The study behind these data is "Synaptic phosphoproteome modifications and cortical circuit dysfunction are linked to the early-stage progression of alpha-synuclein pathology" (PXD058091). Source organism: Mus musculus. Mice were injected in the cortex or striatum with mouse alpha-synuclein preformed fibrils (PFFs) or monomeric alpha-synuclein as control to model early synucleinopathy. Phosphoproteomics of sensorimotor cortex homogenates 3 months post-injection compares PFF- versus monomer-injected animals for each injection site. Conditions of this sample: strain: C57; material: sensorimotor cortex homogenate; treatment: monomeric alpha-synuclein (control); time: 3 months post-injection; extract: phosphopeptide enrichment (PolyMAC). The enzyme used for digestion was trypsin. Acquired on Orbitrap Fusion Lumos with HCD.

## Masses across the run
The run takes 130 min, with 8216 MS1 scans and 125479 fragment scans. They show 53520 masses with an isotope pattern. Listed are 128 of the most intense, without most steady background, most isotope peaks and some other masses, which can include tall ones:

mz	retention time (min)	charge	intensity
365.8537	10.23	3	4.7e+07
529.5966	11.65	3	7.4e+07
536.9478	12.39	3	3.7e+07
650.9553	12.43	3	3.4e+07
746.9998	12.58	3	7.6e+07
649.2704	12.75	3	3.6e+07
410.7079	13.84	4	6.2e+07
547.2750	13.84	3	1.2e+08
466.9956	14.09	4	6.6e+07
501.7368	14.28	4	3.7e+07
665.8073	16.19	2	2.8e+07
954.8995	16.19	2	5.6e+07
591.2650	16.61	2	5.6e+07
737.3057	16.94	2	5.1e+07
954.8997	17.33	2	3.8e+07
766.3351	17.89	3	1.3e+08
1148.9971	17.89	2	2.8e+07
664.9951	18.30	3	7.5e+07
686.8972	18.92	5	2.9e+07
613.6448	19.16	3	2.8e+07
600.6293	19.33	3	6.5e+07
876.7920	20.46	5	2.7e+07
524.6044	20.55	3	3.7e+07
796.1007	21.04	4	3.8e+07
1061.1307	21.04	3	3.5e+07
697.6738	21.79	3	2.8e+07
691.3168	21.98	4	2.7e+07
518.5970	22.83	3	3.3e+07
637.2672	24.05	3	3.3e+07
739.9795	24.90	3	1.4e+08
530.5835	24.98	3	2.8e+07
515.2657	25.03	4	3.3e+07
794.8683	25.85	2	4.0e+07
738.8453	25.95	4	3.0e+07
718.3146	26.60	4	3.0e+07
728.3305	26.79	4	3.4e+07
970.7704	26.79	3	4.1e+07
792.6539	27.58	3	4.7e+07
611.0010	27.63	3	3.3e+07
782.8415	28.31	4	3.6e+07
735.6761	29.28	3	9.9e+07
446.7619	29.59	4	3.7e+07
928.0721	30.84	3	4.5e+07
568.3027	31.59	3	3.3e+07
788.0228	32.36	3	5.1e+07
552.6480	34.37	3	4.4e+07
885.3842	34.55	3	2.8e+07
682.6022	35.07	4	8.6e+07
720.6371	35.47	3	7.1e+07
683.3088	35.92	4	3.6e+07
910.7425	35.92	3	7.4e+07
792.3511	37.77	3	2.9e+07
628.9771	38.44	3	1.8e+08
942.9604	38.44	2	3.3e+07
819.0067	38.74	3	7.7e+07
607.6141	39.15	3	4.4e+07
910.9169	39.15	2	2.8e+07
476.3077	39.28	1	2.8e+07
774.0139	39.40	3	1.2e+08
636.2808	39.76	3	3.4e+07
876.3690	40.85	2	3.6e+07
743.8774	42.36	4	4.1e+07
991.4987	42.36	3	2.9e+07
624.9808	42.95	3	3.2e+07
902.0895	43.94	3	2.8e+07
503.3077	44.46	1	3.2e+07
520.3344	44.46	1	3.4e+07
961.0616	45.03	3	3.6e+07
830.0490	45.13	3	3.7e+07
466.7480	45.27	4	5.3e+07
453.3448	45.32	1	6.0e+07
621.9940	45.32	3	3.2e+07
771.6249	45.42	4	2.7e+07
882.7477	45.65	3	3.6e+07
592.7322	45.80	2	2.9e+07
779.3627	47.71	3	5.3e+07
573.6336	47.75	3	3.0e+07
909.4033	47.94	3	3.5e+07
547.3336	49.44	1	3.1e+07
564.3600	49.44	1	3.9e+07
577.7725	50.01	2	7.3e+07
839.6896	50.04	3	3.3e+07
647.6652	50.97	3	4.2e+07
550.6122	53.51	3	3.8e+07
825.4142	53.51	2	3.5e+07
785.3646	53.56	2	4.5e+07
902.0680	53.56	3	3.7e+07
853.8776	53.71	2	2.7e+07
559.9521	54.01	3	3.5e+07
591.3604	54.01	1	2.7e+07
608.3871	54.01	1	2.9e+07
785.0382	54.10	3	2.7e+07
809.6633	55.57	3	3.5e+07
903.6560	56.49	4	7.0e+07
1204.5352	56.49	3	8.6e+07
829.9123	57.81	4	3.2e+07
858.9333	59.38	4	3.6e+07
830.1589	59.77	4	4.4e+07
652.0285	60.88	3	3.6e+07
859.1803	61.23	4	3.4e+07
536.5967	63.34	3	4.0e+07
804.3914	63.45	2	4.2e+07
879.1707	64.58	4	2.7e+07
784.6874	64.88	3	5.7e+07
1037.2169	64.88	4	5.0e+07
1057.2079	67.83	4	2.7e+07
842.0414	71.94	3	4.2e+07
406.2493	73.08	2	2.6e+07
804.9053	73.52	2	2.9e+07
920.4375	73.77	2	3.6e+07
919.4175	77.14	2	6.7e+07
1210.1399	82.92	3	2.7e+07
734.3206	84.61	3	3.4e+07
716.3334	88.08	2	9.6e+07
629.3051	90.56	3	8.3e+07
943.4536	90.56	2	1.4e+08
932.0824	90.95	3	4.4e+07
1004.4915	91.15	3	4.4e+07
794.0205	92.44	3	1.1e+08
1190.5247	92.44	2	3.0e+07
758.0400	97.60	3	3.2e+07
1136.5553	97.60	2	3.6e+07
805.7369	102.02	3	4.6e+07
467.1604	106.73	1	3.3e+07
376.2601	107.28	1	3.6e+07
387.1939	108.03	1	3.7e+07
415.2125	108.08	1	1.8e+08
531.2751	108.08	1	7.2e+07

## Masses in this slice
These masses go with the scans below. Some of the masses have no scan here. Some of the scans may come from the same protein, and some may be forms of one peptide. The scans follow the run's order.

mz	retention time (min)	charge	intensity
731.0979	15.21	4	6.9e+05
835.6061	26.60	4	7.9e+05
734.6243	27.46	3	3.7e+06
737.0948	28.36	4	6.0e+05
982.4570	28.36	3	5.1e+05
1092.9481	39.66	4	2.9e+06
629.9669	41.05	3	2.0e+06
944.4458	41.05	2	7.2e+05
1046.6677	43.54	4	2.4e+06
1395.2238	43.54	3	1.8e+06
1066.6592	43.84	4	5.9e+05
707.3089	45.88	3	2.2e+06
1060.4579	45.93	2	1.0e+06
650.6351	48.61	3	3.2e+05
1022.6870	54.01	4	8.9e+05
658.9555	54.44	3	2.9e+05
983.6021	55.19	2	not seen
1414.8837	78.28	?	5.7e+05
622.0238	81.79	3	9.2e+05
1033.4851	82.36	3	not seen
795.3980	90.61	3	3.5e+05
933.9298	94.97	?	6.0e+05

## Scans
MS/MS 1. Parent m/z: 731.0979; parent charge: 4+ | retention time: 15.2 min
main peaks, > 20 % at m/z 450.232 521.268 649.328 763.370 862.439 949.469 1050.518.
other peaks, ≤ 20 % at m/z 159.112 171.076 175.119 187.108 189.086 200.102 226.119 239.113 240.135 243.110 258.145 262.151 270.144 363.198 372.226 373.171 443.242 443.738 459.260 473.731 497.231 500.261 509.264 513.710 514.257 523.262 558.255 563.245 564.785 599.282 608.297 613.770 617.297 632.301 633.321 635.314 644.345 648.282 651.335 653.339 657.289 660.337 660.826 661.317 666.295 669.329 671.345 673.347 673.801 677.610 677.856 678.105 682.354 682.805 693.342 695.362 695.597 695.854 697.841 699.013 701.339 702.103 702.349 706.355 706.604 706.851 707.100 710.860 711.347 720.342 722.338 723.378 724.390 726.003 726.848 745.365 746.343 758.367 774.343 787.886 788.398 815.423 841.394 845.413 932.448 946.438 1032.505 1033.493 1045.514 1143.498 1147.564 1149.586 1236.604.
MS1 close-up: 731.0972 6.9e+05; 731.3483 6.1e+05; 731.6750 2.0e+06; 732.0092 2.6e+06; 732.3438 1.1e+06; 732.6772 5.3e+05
Marked peaks: y3(2+) 159.11; y9 1050.52; b9(2+) 563.25; b10(2+) 613.77; b11(2+) 657.29; b13(2+) 763.37; y9-18 1032.51; y9-17 1033.49; b9-98(2+) 514.26; b10-98(2+) 564.79; b11-98(2+) 608.30; b11-18(2+) 648.28; a2 187.11; p-98(4+) 706.60; p-17(4+) 726.85; int. SLG-18 240.14; int. SLG 258.15; p-98(4+) 13C 706.85; p-98(4+) 13C2 707.10
Ranking: {"VDFT[+79.9663]PSERITSLVVSC[+57.0215]NQLC[+57.0215]MSLGK": "about even, 55%", "VDFTPSERIT[+79.9663]SLVVSC[+57.0215]NQLC[+57.0215]MSLGK": "less likely, 15%", "VDFTPS[+79.9663]ERITSLVVSC[+57.0215]NQLC[+57.0215]MSLGK": "less likely, 15%"}
Too few site-determining ions to place the modification firmly.
From: Vacuolar protein sorting-associated protein 18 homolog (Vps18, Q8R307), if the peptide is right

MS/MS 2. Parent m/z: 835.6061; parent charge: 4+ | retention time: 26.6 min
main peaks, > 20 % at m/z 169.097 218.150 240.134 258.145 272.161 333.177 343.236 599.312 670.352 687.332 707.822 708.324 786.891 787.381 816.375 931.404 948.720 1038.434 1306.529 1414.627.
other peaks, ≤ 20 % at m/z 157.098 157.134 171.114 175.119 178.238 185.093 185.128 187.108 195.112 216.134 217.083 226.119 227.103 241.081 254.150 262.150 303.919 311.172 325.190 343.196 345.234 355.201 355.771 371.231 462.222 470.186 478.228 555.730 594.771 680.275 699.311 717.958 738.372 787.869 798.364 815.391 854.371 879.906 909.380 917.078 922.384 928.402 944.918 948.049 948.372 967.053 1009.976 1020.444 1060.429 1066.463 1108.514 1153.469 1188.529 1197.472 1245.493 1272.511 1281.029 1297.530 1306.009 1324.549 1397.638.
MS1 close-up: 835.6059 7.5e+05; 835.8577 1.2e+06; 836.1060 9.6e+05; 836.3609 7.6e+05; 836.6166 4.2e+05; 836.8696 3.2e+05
Marked peaks: y2 218.15; y3 333.18; y4 462.22; y6 687.33; y7 816.38; y8 931.40; y9 1060.43; y10 1188.53; y10(2+) 594.77; y12 1414.63; y12(2+) 707.82; y14(2+) 815.39; y15(2+) 879.91; b2 187.11; b3 258.15; b4 371.23; y7-18 798.36; y12-17(2+) 699.31; b2-18 169.10; b3-18 240.13; a4 343.24; int. AGP 226.12; int. SAL-18 254.15; int. SAL 272.16; int. SALA 343.20; int. KPE 355.20; int. DEPQ 470.19; y12(2+) 13C 708.32
Ranking: {"VSALAGPS[+79.9663]SDDENEEESKPEKEDEPQEDAK": "about even, 50%", "VSALAGPSS[+79.9663]DDENEEESKPEKEDEPQEDAK": "about even, 45%"}
Too few site-determining ions to place the modification firmly.
From: E3 ubiquitin-protein ligase HECTD1 (Hectd1, Q69ZR2)

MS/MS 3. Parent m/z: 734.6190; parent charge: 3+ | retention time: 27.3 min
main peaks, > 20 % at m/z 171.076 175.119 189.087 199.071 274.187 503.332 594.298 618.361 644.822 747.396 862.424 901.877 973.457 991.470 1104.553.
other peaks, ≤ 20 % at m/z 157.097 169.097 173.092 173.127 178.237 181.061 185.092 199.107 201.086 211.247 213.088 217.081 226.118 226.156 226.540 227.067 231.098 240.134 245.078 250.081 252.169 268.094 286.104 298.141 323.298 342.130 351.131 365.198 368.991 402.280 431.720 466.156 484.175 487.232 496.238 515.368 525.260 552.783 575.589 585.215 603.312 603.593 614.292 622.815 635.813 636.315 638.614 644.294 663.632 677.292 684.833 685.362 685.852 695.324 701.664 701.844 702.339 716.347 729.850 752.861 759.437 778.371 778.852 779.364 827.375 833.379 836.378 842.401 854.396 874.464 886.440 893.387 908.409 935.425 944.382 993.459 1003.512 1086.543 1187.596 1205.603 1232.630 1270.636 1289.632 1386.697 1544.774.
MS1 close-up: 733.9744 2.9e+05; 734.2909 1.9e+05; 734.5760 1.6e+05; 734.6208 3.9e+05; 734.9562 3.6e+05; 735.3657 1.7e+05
Marked peaks: y1 175.12; y2 274.19; y3 402.28; y4 515.37; y6 759.44; y7 874.46; y8 1003.51; y9 1104.55; y9(2+) 552.78; y10 1205.60; y10(2+) 603.31; y9-18 1086.54; y10-18 1187.60; y10-18(2+) 594.30; y11-98(2+) 644.82; y12-98(2+) 701.84; y12-98(2+) 13C 702.34
Ranking: {"GSTES[+79.9663]C[+57.0215]NT[+79.9663]TTEDEDLKVR": "less likely, 30%", "GSTES[+79.9663]C[+57.0215]NTT[+79.9663]TEDEDLKVR": "less likely, 15%", "GST[+79.9663]ESC[+57.0215]NT[+79.9663]TTEDEDLKVR": "less likely, 15%", "GS[+79.9663]TESC[+57.0215]NT[+79.9663]TTEDEDLKVR": "less likely, 10%"}
Too few site-determining ions to place the modification firmly.
From: Calcium/calmodulin-dependent protein kinase type II subunit gamma (Camk2g, Q923T9), if the peptide is right

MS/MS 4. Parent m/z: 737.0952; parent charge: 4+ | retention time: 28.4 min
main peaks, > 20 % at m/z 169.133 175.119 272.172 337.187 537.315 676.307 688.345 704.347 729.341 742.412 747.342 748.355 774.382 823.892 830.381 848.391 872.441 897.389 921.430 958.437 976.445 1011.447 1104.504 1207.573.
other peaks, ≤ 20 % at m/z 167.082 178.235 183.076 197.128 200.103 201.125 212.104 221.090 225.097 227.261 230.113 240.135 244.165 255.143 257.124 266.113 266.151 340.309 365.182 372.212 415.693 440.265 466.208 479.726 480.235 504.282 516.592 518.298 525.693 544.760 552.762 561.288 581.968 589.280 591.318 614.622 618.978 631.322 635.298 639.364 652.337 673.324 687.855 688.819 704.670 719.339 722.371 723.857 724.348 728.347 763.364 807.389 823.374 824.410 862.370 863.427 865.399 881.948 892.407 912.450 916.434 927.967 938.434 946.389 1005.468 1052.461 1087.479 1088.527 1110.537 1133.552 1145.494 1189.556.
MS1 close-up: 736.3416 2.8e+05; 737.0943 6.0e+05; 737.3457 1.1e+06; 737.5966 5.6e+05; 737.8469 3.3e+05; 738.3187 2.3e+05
Marked peaks: y1 175.12; y2 272.17; y5 635.30; y14(2+) 823.37; y16(2+) 921.43; y16(3+) 614.62; b3 266.11; b4 365.18; b6 589.28; b7 676.31; b8 747.34; b9 848.39; b10 976.45; b11 1104.50; b11(2+) 552.76; y2-17 255.14; y4-98 440.27; y5-98 537.32; y6-98 652.34; y12-98(2+) 688.35; y13-98(2+) 723.86; y14-98(2+) 774.38; y16-98(2+) 872.44; b8-18 729.34; b9-18 830.38; b9-18(2+) 415.69; b10-18 958.44; b10-18(2+) 479.73; b11-17 1087.48; b15-17(2+) 728.35; a4 337.19; int. PV-28 169.13; int. PV 197.13; int. VT 201.13; int. TQ-18 212.10; int. SH 225.10; int. TQ 230.11; int. QQ 257.12
Ranking: {"[-17.0265]-QGPVSHSATQQPVTADKQQSHDPVS[+79.9663]PR": "almost certain, 99%"}
From: WW domain-containing adapter protein with coiled-coil (Wac, Q924H7)

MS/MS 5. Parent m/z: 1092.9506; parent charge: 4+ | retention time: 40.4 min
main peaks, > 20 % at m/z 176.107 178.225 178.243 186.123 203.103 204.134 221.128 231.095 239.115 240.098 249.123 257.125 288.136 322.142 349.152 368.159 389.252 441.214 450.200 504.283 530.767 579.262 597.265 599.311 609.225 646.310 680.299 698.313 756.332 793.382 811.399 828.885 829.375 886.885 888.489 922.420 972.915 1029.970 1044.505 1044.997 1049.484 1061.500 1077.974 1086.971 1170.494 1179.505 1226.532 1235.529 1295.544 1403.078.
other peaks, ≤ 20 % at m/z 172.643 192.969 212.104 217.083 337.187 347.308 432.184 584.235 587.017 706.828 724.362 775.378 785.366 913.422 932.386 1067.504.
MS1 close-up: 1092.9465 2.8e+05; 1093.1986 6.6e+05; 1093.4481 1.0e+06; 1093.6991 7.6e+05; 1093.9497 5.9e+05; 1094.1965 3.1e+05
Marked peaks: y2 204.13; y4 389.25; y5 504.28; y8 888.49; y10(2+) 530.77; b2 249.12; b5 597.27; b6 698.31; b7 811.40; b9 1067.50; y2-18 186.12; b3-18 288.14; b5-18 579.26; b6-18 680.30; b7-18 793.38; b8-17 922.42; a2 221.13; int. TGY 322.14; int. GYQ 349.15; int. TGYQ 450.20
Ranking: {"FTGYQTIQQQSS[+79.9663]SETEGEGGNTADAS[+79.9663]SEEEGDRVEDGKGK": "less likely, 5%", "FTGYQTIQQQSS[+79.9663]SETEGEGGNTADASS[+79.9663]EEEGDRVEDGKGK": "less likely, 5%", "FTGYQTIQQQSSS[+79.9663]ETEGEGGNTADAS[+79.9663]SEEEGDRVEDGKGK": "less likely, 5%", "FTGYQTIQQQS[+79.9663]SSETEGEGGNTADAS[+79.9663]SEEEGDRVEDGKGK": "less likely, 5%"}
Too few site-determining ions to place the modification firmly.
From: Hepatoma-derived growth factor-related protein 3 (Hdgfl3, Q9JMG7), if the peptide is right

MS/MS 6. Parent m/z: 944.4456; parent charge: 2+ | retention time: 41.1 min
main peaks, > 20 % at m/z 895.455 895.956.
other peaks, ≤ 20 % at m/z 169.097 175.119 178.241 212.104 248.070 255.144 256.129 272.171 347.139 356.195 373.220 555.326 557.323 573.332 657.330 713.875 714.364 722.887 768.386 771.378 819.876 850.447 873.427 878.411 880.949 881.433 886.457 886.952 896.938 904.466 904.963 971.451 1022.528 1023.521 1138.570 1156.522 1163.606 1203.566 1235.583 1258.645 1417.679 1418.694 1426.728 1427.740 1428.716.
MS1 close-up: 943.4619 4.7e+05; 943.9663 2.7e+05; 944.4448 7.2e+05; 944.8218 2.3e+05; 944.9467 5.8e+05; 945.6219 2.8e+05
Marked peaks: y1 175.12; y3 373.22; y14(2+) 771.38; b2 248.07; b3 347.14; b7 768.39; b12 1235.58; y3-17 356.20; y5-98 555.33; y10-98 1022.53; b14-98 1417.68; p-98(2+) 895.46; int. PSA 256.13; b14-98 13C 1418.69
Ranking: {"SC[+57.0215]VPAPRPSAPDLS[+79.9663]PTR": "highly likely, 90%"}
From: Isoform 2 of Sorbin and SH3 domain-containing protein 2 (Sorbs2, Q3UTJ2-2) (or a close relative)

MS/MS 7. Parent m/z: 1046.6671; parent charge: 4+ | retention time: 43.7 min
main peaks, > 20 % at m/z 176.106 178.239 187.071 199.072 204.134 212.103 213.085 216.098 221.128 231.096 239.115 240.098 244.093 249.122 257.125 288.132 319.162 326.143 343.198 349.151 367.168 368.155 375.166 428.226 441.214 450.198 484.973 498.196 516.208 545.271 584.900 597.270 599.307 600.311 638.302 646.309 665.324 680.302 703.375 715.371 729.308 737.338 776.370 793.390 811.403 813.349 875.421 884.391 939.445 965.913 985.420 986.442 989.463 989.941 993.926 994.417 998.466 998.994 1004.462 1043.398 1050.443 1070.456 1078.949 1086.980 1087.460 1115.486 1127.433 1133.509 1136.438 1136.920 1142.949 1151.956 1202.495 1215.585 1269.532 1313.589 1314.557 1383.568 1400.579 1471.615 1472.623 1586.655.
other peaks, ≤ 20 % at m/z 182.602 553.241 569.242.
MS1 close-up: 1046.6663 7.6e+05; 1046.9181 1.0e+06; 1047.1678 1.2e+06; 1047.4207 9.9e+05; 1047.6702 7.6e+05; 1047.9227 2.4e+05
Marked peaks: y2 204.13; y3 319.16; y6 703.38; y8 875.42; y9 1004.46; y10 1133.51; b2 249.12; b5 597.27; b7 811.40; b8 939.45; y9-18 986.44; y10-18 1115.49; b3-18 288.13; b6-18 680.30; b7-18 793.39; a2 221.13; int. GEG 244.09; int. QTI 343.20; int. GYQ 349.15; int. GDRV 428.23; int. TGYQ 450.20
Ranking: {"FTGYQTIQQQS[+79.9663]SS[+79.9663]ETEGEGGNTADASSEEEGDRVEDGK": "less likely, 10%", "FTGYQTIQQQS[+79.9663]S[+79.9663]SETEGEGGNTADASSEEEGDRVEDGK": "less likely, 10%", "FTGYQTIQQQSS[+79.9663]S[+79.9663]ETEGEGGNTADASSEEEGDRVEDGK": "less likely, 5%", "FTGYQTIQQQS[+79.9663]SSET[+79.9663]EGEGGNTADASSEEEGDRVEDGK": "less likely, 5%"}
Too few site-determining ions to place the modification firmly.
From: Hepatoma-derived growth factor-related protein 3 (Hdgfl3, Q9JMG7), if the peptide is right

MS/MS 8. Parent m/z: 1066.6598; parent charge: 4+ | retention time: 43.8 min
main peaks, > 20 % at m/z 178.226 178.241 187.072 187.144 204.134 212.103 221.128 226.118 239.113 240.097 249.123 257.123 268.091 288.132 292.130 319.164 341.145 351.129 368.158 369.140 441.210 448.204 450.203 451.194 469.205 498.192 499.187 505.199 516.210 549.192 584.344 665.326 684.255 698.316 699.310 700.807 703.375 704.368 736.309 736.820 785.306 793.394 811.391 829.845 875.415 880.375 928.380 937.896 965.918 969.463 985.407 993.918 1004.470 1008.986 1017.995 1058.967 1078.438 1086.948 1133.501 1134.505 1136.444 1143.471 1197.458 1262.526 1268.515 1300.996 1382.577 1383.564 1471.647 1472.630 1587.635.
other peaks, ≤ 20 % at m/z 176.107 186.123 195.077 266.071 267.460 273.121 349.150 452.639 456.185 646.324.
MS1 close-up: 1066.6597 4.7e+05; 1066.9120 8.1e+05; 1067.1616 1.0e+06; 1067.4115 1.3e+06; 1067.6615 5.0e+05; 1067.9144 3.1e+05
Marked peaks: y2 204.13; y3 319.16; y4 448.20; y6 703.38; y8 875.42; y9 1004.47; y10 1133.50; y11 1262.53; b2 249.12; b4 469.21; b6 698.32; b7 811.39; y2-18 186.12; y14-98(2+) 785.31; b3-18 288.13; b4-18 451.19; b7-18 793.39; a2 221.13; a4 441.21; int. GNT 273.12; int. GYQ 349.15; y10 13C 1134.51
Ranking: {"FTGYQTIQQQS[+79.9663]SSETEGEGGNTADAS[+79.9663]S[+79.9663]EEEGDRVEDGK": "less likely, 15%", "FTGYQTIQQQSS[+79.9663]SETEGEGGNTADAS[+79.9663]S[+79.9663]EEEGDRVEDGK": "less likely, 15%", "FTGYQTIQQQSSS[+79.9663]ETEGEGGNTADAS[+79.9663]S[+79.9663]EEEGDRVEDGK": "less likely, 15%", "FTGYQTIQQQSSSET[+79.9663]EGEGGNTADAS[+79.9663]S[+79.9663]EEEGDRVEDGK": "less likely, 10%"}
Too few site-determining ions to place the modification firmly.
From: Hepatoma-derived growth factor-related protein 3 (Hdgfl3, Q9JMG7), if the peptide is right

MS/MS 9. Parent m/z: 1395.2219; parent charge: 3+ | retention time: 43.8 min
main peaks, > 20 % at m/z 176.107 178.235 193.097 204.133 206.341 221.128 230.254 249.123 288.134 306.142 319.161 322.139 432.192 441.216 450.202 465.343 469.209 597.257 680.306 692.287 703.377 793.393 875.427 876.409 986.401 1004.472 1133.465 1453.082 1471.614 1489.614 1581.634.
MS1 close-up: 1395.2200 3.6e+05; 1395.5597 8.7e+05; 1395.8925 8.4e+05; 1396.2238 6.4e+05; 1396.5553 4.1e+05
Marked peaks: y2 204.13; y3 319.16; y6 703.38; y8 875.43; y9 1004.47; b2 249.12; b3 306.14; b4 469.21; b5 597.26; y14-98 1489.61; b3-18 288.13; b6-18 680.31; b7-18 793.39; a2 221.13; a4 441.22; int. TGY 322.14
Ranking: {"FTGYQTIQQQS[+79.9663]SSETEGEGGNTADAS[+79.9663]SEEEGDRVEDGK": "less likely, 5%", "FTGYQTIQQQSSS[+79.9663]ETEGEGGNTADAS[+79.9663]SEEEGDRVEDGK": "less likely, 5%", "FTGYQTIQQQS[+79.9663]SSETEGEGGNTADASS[+79.9663]EEEGDRVEDGK": "less likely, 5%", "FTGYQTIQQQSSS[+79.9663]ETEGEGGNTADASS[+79.9663]EEEGDRVEDGK": "less likely, 5%"}
Too few site-determining ions to place the modification firmly.
From: Hepatoma-derived growth factor-related protein 3 (Hdgfl3, Q9JMG7), if the peptide is right

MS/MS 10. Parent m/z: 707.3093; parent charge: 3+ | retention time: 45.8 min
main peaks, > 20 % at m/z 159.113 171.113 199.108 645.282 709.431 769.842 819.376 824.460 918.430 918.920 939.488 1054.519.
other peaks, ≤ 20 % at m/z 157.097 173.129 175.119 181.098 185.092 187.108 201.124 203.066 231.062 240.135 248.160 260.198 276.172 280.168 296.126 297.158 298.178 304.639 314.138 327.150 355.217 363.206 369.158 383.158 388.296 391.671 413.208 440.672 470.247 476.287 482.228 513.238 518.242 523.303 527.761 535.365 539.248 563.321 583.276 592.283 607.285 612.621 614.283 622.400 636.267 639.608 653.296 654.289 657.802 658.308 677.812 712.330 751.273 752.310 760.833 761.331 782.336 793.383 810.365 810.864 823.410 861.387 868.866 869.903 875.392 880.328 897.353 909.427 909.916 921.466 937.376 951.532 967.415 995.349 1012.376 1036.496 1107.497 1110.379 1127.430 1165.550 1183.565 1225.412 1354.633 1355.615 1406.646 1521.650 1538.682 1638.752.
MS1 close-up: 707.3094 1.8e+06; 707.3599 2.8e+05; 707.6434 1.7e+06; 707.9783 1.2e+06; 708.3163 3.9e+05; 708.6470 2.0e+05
Marked peaks: y2 260.20; y3 388.30; y4 535.37; y5 622.40; y6 709.43; y6(2+) 355.22; y7 824.46; y8 939.49; y8(2+) 470.25; y9 1054.52; y9(2+) 527.76; y10 1183.57; y10(2+) 592.28; y12 1354.63; y12(2+) 677.81; y17(2+) 967.42; y17(3+) 645.28; b2 187.11; b9 937.38; y9-18 1036.50; y10-18 1165.55; y10-18(2+) 583.28; y13-98(2+) 712.33; y13-18(2+) 752.31; y14-98 1538.68; y14-98(2+) 769.84; y15-98(2+) 819.38; y16-98(2+) 869.90; y17-98(2+) 918.43; a2 159.11; int. PT-28 171.11; int. TV-28 173.13; int. PT-18 181.10; int. PT 199.11; int. TV 201.12; int. DS 203.07; int. DD 231.06; int. FK 276.17; int. VPT-18 280.17; int. VPT 298.18; int. SFK 363.21; int. PTVD 413.21
Ranking: {"SVPTVDS[+79.9663]GNEDDDSSFKIK": "almost certain, 99%"}
From: Eukaryotic translation initiation factor 5B (Eif5b, Q05D44)

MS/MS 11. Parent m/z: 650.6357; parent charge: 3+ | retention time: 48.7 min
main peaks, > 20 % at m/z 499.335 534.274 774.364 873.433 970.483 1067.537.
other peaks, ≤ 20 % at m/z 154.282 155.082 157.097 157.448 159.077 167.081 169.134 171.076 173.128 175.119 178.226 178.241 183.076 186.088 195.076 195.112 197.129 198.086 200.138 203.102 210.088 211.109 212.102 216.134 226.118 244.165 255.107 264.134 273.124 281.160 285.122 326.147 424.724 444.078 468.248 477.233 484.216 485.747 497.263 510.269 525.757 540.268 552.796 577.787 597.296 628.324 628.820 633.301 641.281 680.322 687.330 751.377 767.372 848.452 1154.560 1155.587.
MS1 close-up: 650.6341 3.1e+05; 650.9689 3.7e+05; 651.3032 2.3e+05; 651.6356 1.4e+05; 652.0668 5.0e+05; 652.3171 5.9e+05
Marked peaks: y1 175.12; y4 540.27; y5 687.33; y6 774.36; y7 873.43; y8 970.48; y8(2+) 485.75; y9 1067.54; y9(2+) 534.27; y10 1154.56; y10(2+) 577.79; b2 159.08; y8-17(2+) 477.23; y9-17(2+) 525.76; b6-98 484.22; b7-98 597.30; int. PV-28 169.13; int. QG 186.09; int. PP 195.11; int. PV 197.13
Ranking: {"SAS[+79.9663]QGALTSPPVSFNNHR": "more likely than not, 80%", "S[+79.9663]ASQGALTSPPVSFNNHR": "less likely, 15%"}
Too few site-determining ions to place the modification firmly.
From: Rho GTPase-activating protein 21 (Arhgap21, Q6DFV3)

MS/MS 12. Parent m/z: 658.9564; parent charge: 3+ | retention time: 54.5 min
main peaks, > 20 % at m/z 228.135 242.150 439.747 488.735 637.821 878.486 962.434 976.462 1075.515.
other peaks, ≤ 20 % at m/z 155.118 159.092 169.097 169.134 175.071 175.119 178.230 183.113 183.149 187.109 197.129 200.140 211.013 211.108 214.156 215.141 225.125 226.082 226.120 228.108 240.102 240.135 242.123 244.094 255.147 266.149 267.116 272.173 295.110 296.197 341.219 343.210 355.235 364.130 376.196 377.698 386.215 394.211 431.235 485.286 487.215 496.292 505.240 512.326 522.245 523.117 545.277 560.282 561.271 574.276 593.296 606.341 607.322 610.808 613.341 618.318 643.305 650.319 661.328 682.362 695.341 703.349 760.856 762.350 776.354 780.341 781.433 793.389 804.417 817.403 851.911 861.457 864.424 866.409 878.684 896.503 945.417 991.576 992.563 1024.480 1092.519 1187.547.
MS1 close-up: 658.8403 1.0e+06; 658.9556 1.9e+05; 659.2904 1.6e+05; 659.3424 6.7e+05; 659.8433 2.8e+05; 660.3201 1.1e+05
Marked peaks: y1 175.12; y4 376.20; y5 505.24; y6 618.32; y11(2+) 637.82; y12(2+) 695.34; y13(2+) 760.86; y14(2+) 817.40; b2 175.07; y15-98(2+) 851.91; b3-98 244.09
Ranking: {"SSS[+79.9663]LMDIREEELEGGSR": "highly likely, 90%"}
From: Alsin (Als2, Q920R0)

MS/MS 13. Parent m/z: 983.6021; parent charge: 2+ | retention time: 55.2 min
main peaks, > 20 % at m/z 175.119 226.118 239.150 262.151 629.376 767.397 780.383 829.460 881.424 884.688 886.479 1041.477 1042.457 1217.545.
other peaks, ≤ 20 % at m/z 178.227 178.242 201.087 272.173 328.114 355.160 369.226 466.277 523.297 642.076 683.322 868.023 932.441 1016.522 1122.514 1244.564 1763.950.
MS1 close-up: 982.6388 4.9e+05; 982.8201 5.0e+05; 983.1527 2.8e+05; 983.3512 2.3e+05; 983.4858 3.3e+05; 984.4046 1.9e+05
Marked peaks: no assignments
Ranking: no reliable match

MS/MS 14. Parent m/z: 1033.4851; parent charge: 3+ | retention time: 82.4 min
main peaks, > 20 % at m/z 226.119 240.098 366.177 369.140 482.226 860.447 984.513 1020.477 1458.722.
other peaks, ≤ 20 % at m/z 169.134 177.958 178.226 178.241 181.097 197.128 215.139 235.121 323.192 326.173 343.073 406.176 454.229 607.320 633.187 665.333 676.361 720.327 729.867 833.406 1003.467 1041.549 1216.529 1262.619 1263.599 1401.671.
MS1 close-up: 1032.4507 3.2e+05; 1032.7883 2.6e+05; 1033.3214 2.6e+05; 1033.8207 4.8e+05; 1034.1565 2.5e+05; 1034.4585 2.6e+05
Marked peaks: y7 676.36; y9 860.45; y10 1020.48; y14 1458.72; y14(2+) 729.87; b2 240.10; b3 369.14; b4 482.23; a4 454.23; int. PV-28 169.13; int. PV 197.13; int. PQ 226.12; int. VEP 326.17
Ranking: {"[-17.0265]-QQELVEPAQS[+79.9663]PQELPVEIC[+57.0215]PSGSQGVTK": "highly likely, 90%"}
From: Inositol hexakisphosphate and diphosphoinositol-pentakisphosphate kinase 1 (Ppip5k1, A2ARP1)

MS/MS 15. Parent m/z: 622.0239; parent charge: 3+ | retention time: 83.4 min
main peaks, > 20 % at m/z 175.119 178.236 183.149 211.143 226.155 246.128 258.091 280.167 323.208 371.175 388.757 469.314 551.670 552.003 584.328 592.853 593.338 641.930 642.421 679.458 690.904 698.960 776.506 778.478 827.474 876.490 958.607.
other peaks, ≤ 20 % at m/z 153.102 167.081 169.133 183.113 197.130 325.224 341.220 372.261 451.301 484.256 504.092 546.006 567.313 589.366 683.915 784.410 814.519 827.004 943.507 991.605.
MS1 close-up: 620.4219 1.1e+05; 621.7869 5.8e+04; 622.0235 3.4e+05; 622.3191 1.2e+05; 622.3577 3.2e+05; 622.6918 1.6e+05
Marked peaks: y3 372.26; y4 469.31; y6 679.46; y7 776.51; y7(2+) 388.76; y8 943.51; y10(2+) 592.85; y12(2+) 690.90; y14(2+) 827.47; b2 211.14; b3 371.18; b4 484.26; y4-18 451.30; y9-98 958.61; y10-17(2+) 584.33; y14-98(2+) 778.48; y15-98(2+) 827.00; a2 183.15; p-98(3+) 589.37; int. PV-28 169.13; int. PV 197.13; int. PK 226.16; int. PC[+57.0215] 258.09; int. PPK 323.21; int. PVK 325.22
Ranking: {"LPC[+57.0215]LPVKLS[+79.9663]PPLPPKK": "almost certain, 99%"}
From: Phosphatase and actin regulator 1 (Phactr1, Q2M3X8)

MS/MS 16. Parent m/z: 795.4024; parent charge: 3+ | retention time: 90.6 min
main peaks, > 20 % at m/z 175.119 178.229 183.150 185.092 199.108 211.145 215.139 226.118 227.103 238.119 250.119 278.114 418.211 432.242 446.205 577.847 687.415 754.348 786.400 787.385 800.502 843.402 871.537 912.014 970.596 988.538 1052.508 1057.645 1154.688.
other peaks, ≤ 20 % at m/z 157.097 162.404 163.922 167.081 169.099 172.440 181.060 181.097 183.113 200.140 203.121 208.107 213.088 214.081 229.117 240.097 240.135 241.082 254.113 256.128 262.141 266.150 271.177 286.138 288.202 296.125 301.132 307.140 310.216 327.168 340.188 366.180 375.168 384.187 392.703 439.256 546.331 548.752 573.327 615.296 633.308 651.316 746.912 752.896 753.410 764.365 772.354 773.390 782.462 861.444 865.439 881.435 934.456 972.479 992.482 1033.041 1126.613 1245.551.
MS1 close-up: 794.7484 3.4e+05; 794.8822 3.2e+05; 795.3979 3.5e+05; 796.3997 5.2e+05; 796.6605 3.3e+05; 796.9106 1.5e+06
Marked peaks: y1 175.12; y2 288.20; y6 687.42; y7 800.50; y8 871.54; y9 970.60; y10 1057.65; y11 1154.69; y11(2+) 577.85; y19(2+) 912.01; y2-17 271.18; b3-98 296.13; int. APG 226.12; int. PGT-18 238.12; int. PGT 256.13; int. PPA 266.15; int. PTS 286.14; int. APGT 327.17; int. PGTAG 384.19
Ranking: {"[+42.0106]-SS[+79.9663]PPAPGTAGPTSPSVALTNLALR": "more likely than not, 65%", "[+42.0106]-SSPPAPGTAGPTS[+79.9663]PSVALTNLALR": "less likely, 10%", "[+42.0106]-S[+79.9663]SPPAPGTAGPTSPSVALTNLALR": "less likely, 10%"}
Too few site-determining ions to place the modification firmly.
From: Serine and arginine-rich splicing factor 11 (Srsf11, E9Q6E5)

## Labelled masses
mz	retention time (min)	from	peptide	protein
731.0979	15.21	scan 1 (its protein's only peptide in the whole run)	VDFT[+79.9663]PSERITSLVVSC[+57.0215]NQLC[+57.0215]MSLGK (uncertain)	Vps18, if the peptide is right (rests on one peptide)
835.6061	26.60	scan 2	VSALAGPS[+79.9663]SDDENEEESKPEKEDEPQEDAK (site uncertain)	Hectd1
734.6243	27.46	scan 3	GSTES[+79.9663]C[+57.0215]NT[+79.9663]TTEDEDLKVR (only a guess)	Camk2g, if the peptide is right
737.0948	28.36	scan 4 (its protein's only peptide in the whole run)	[-17.0265]-QGPVSHSATQQPVTADKQQSHDPVS[+79.9663]PR	Wac (rests on one peptide)
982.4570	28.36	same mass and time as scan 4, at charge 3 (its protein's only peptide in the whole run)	[-17.0265]-QGPVSHSATQQPVTADKQQSHDPVS[+79.9663]PR	Wac (rests on one peptide)
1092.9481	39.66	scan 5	FTGYQTIQQQSS[+79.9663]SETEGEGGNTADAS[+79.9663]SEEEGDRVEDGKGK (only a guess)	Hdgfl3, if the peptide is right
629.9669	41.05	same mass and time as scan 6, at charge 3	SC[+57.0215]VPAPRPSAPDLS[+79.9663]PTR	Sorbs2 (or a close relative)
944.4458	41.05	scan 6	SC[+57.0215]VPAPRPSAPDLS[+79.9663]PTR	Sorbs2 (or a close relative)
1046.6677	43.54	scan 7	FTGYQTIQQQS[+79.9663]SS[+79.9663]ETEGEGGNTADASSEEEGDRVEDGK (only a guess)	Hdgfl3, if the peptide is right
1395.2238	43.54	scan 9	FTGYQTIQQQS[+79.9663]SSETEGEGGNTADAS[+79.9663]SEEEGDRVEDGK (only a guess)	Hdgfl3, if the peptide is right
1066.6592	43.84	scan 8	FTGYQTIQQQS[+79.9663]SSETEGEGGNTADAS[+79.9663]S[+79.9663]EEEGDRVEDGK (only a guess)	Hdgfl3, if the peptide is right
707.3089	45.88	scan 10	SVPTVDS[+79.9663]GNEDDDSSFKIK	Eif5b
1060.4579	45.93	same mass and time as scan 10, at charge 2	SVPTVDS[+79.9663]GNEDDDSSFKIK	Eif5b
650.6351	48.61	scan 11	SAS[+79.9663]QGALTSPPVSFNNHR (site uncertain)	Arhgap21
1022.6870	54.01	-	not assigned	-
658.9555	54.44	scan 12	SSS[+79.9663]LMDIREEELEGGSR	Als2
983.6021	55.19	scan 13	not assigned	-
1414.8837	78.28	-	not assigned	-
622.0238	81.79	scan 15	LPC[+57.0215]LPVKLS[+79.9663]PPLPPKK	Phactr1
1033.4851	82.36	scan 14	[-17.0265]-QQELVEPAQS[+79.9663]PQELPVEIC[+57.0215]PSGSQGVTK	Ppip5k1
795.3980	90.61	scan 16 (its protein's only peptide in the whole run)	[+42.0106]-SS[+79.9663]PPAPGTAGPTSPSVALTNLALR (site uncertain)	Srsf11 (rests on one peptide)
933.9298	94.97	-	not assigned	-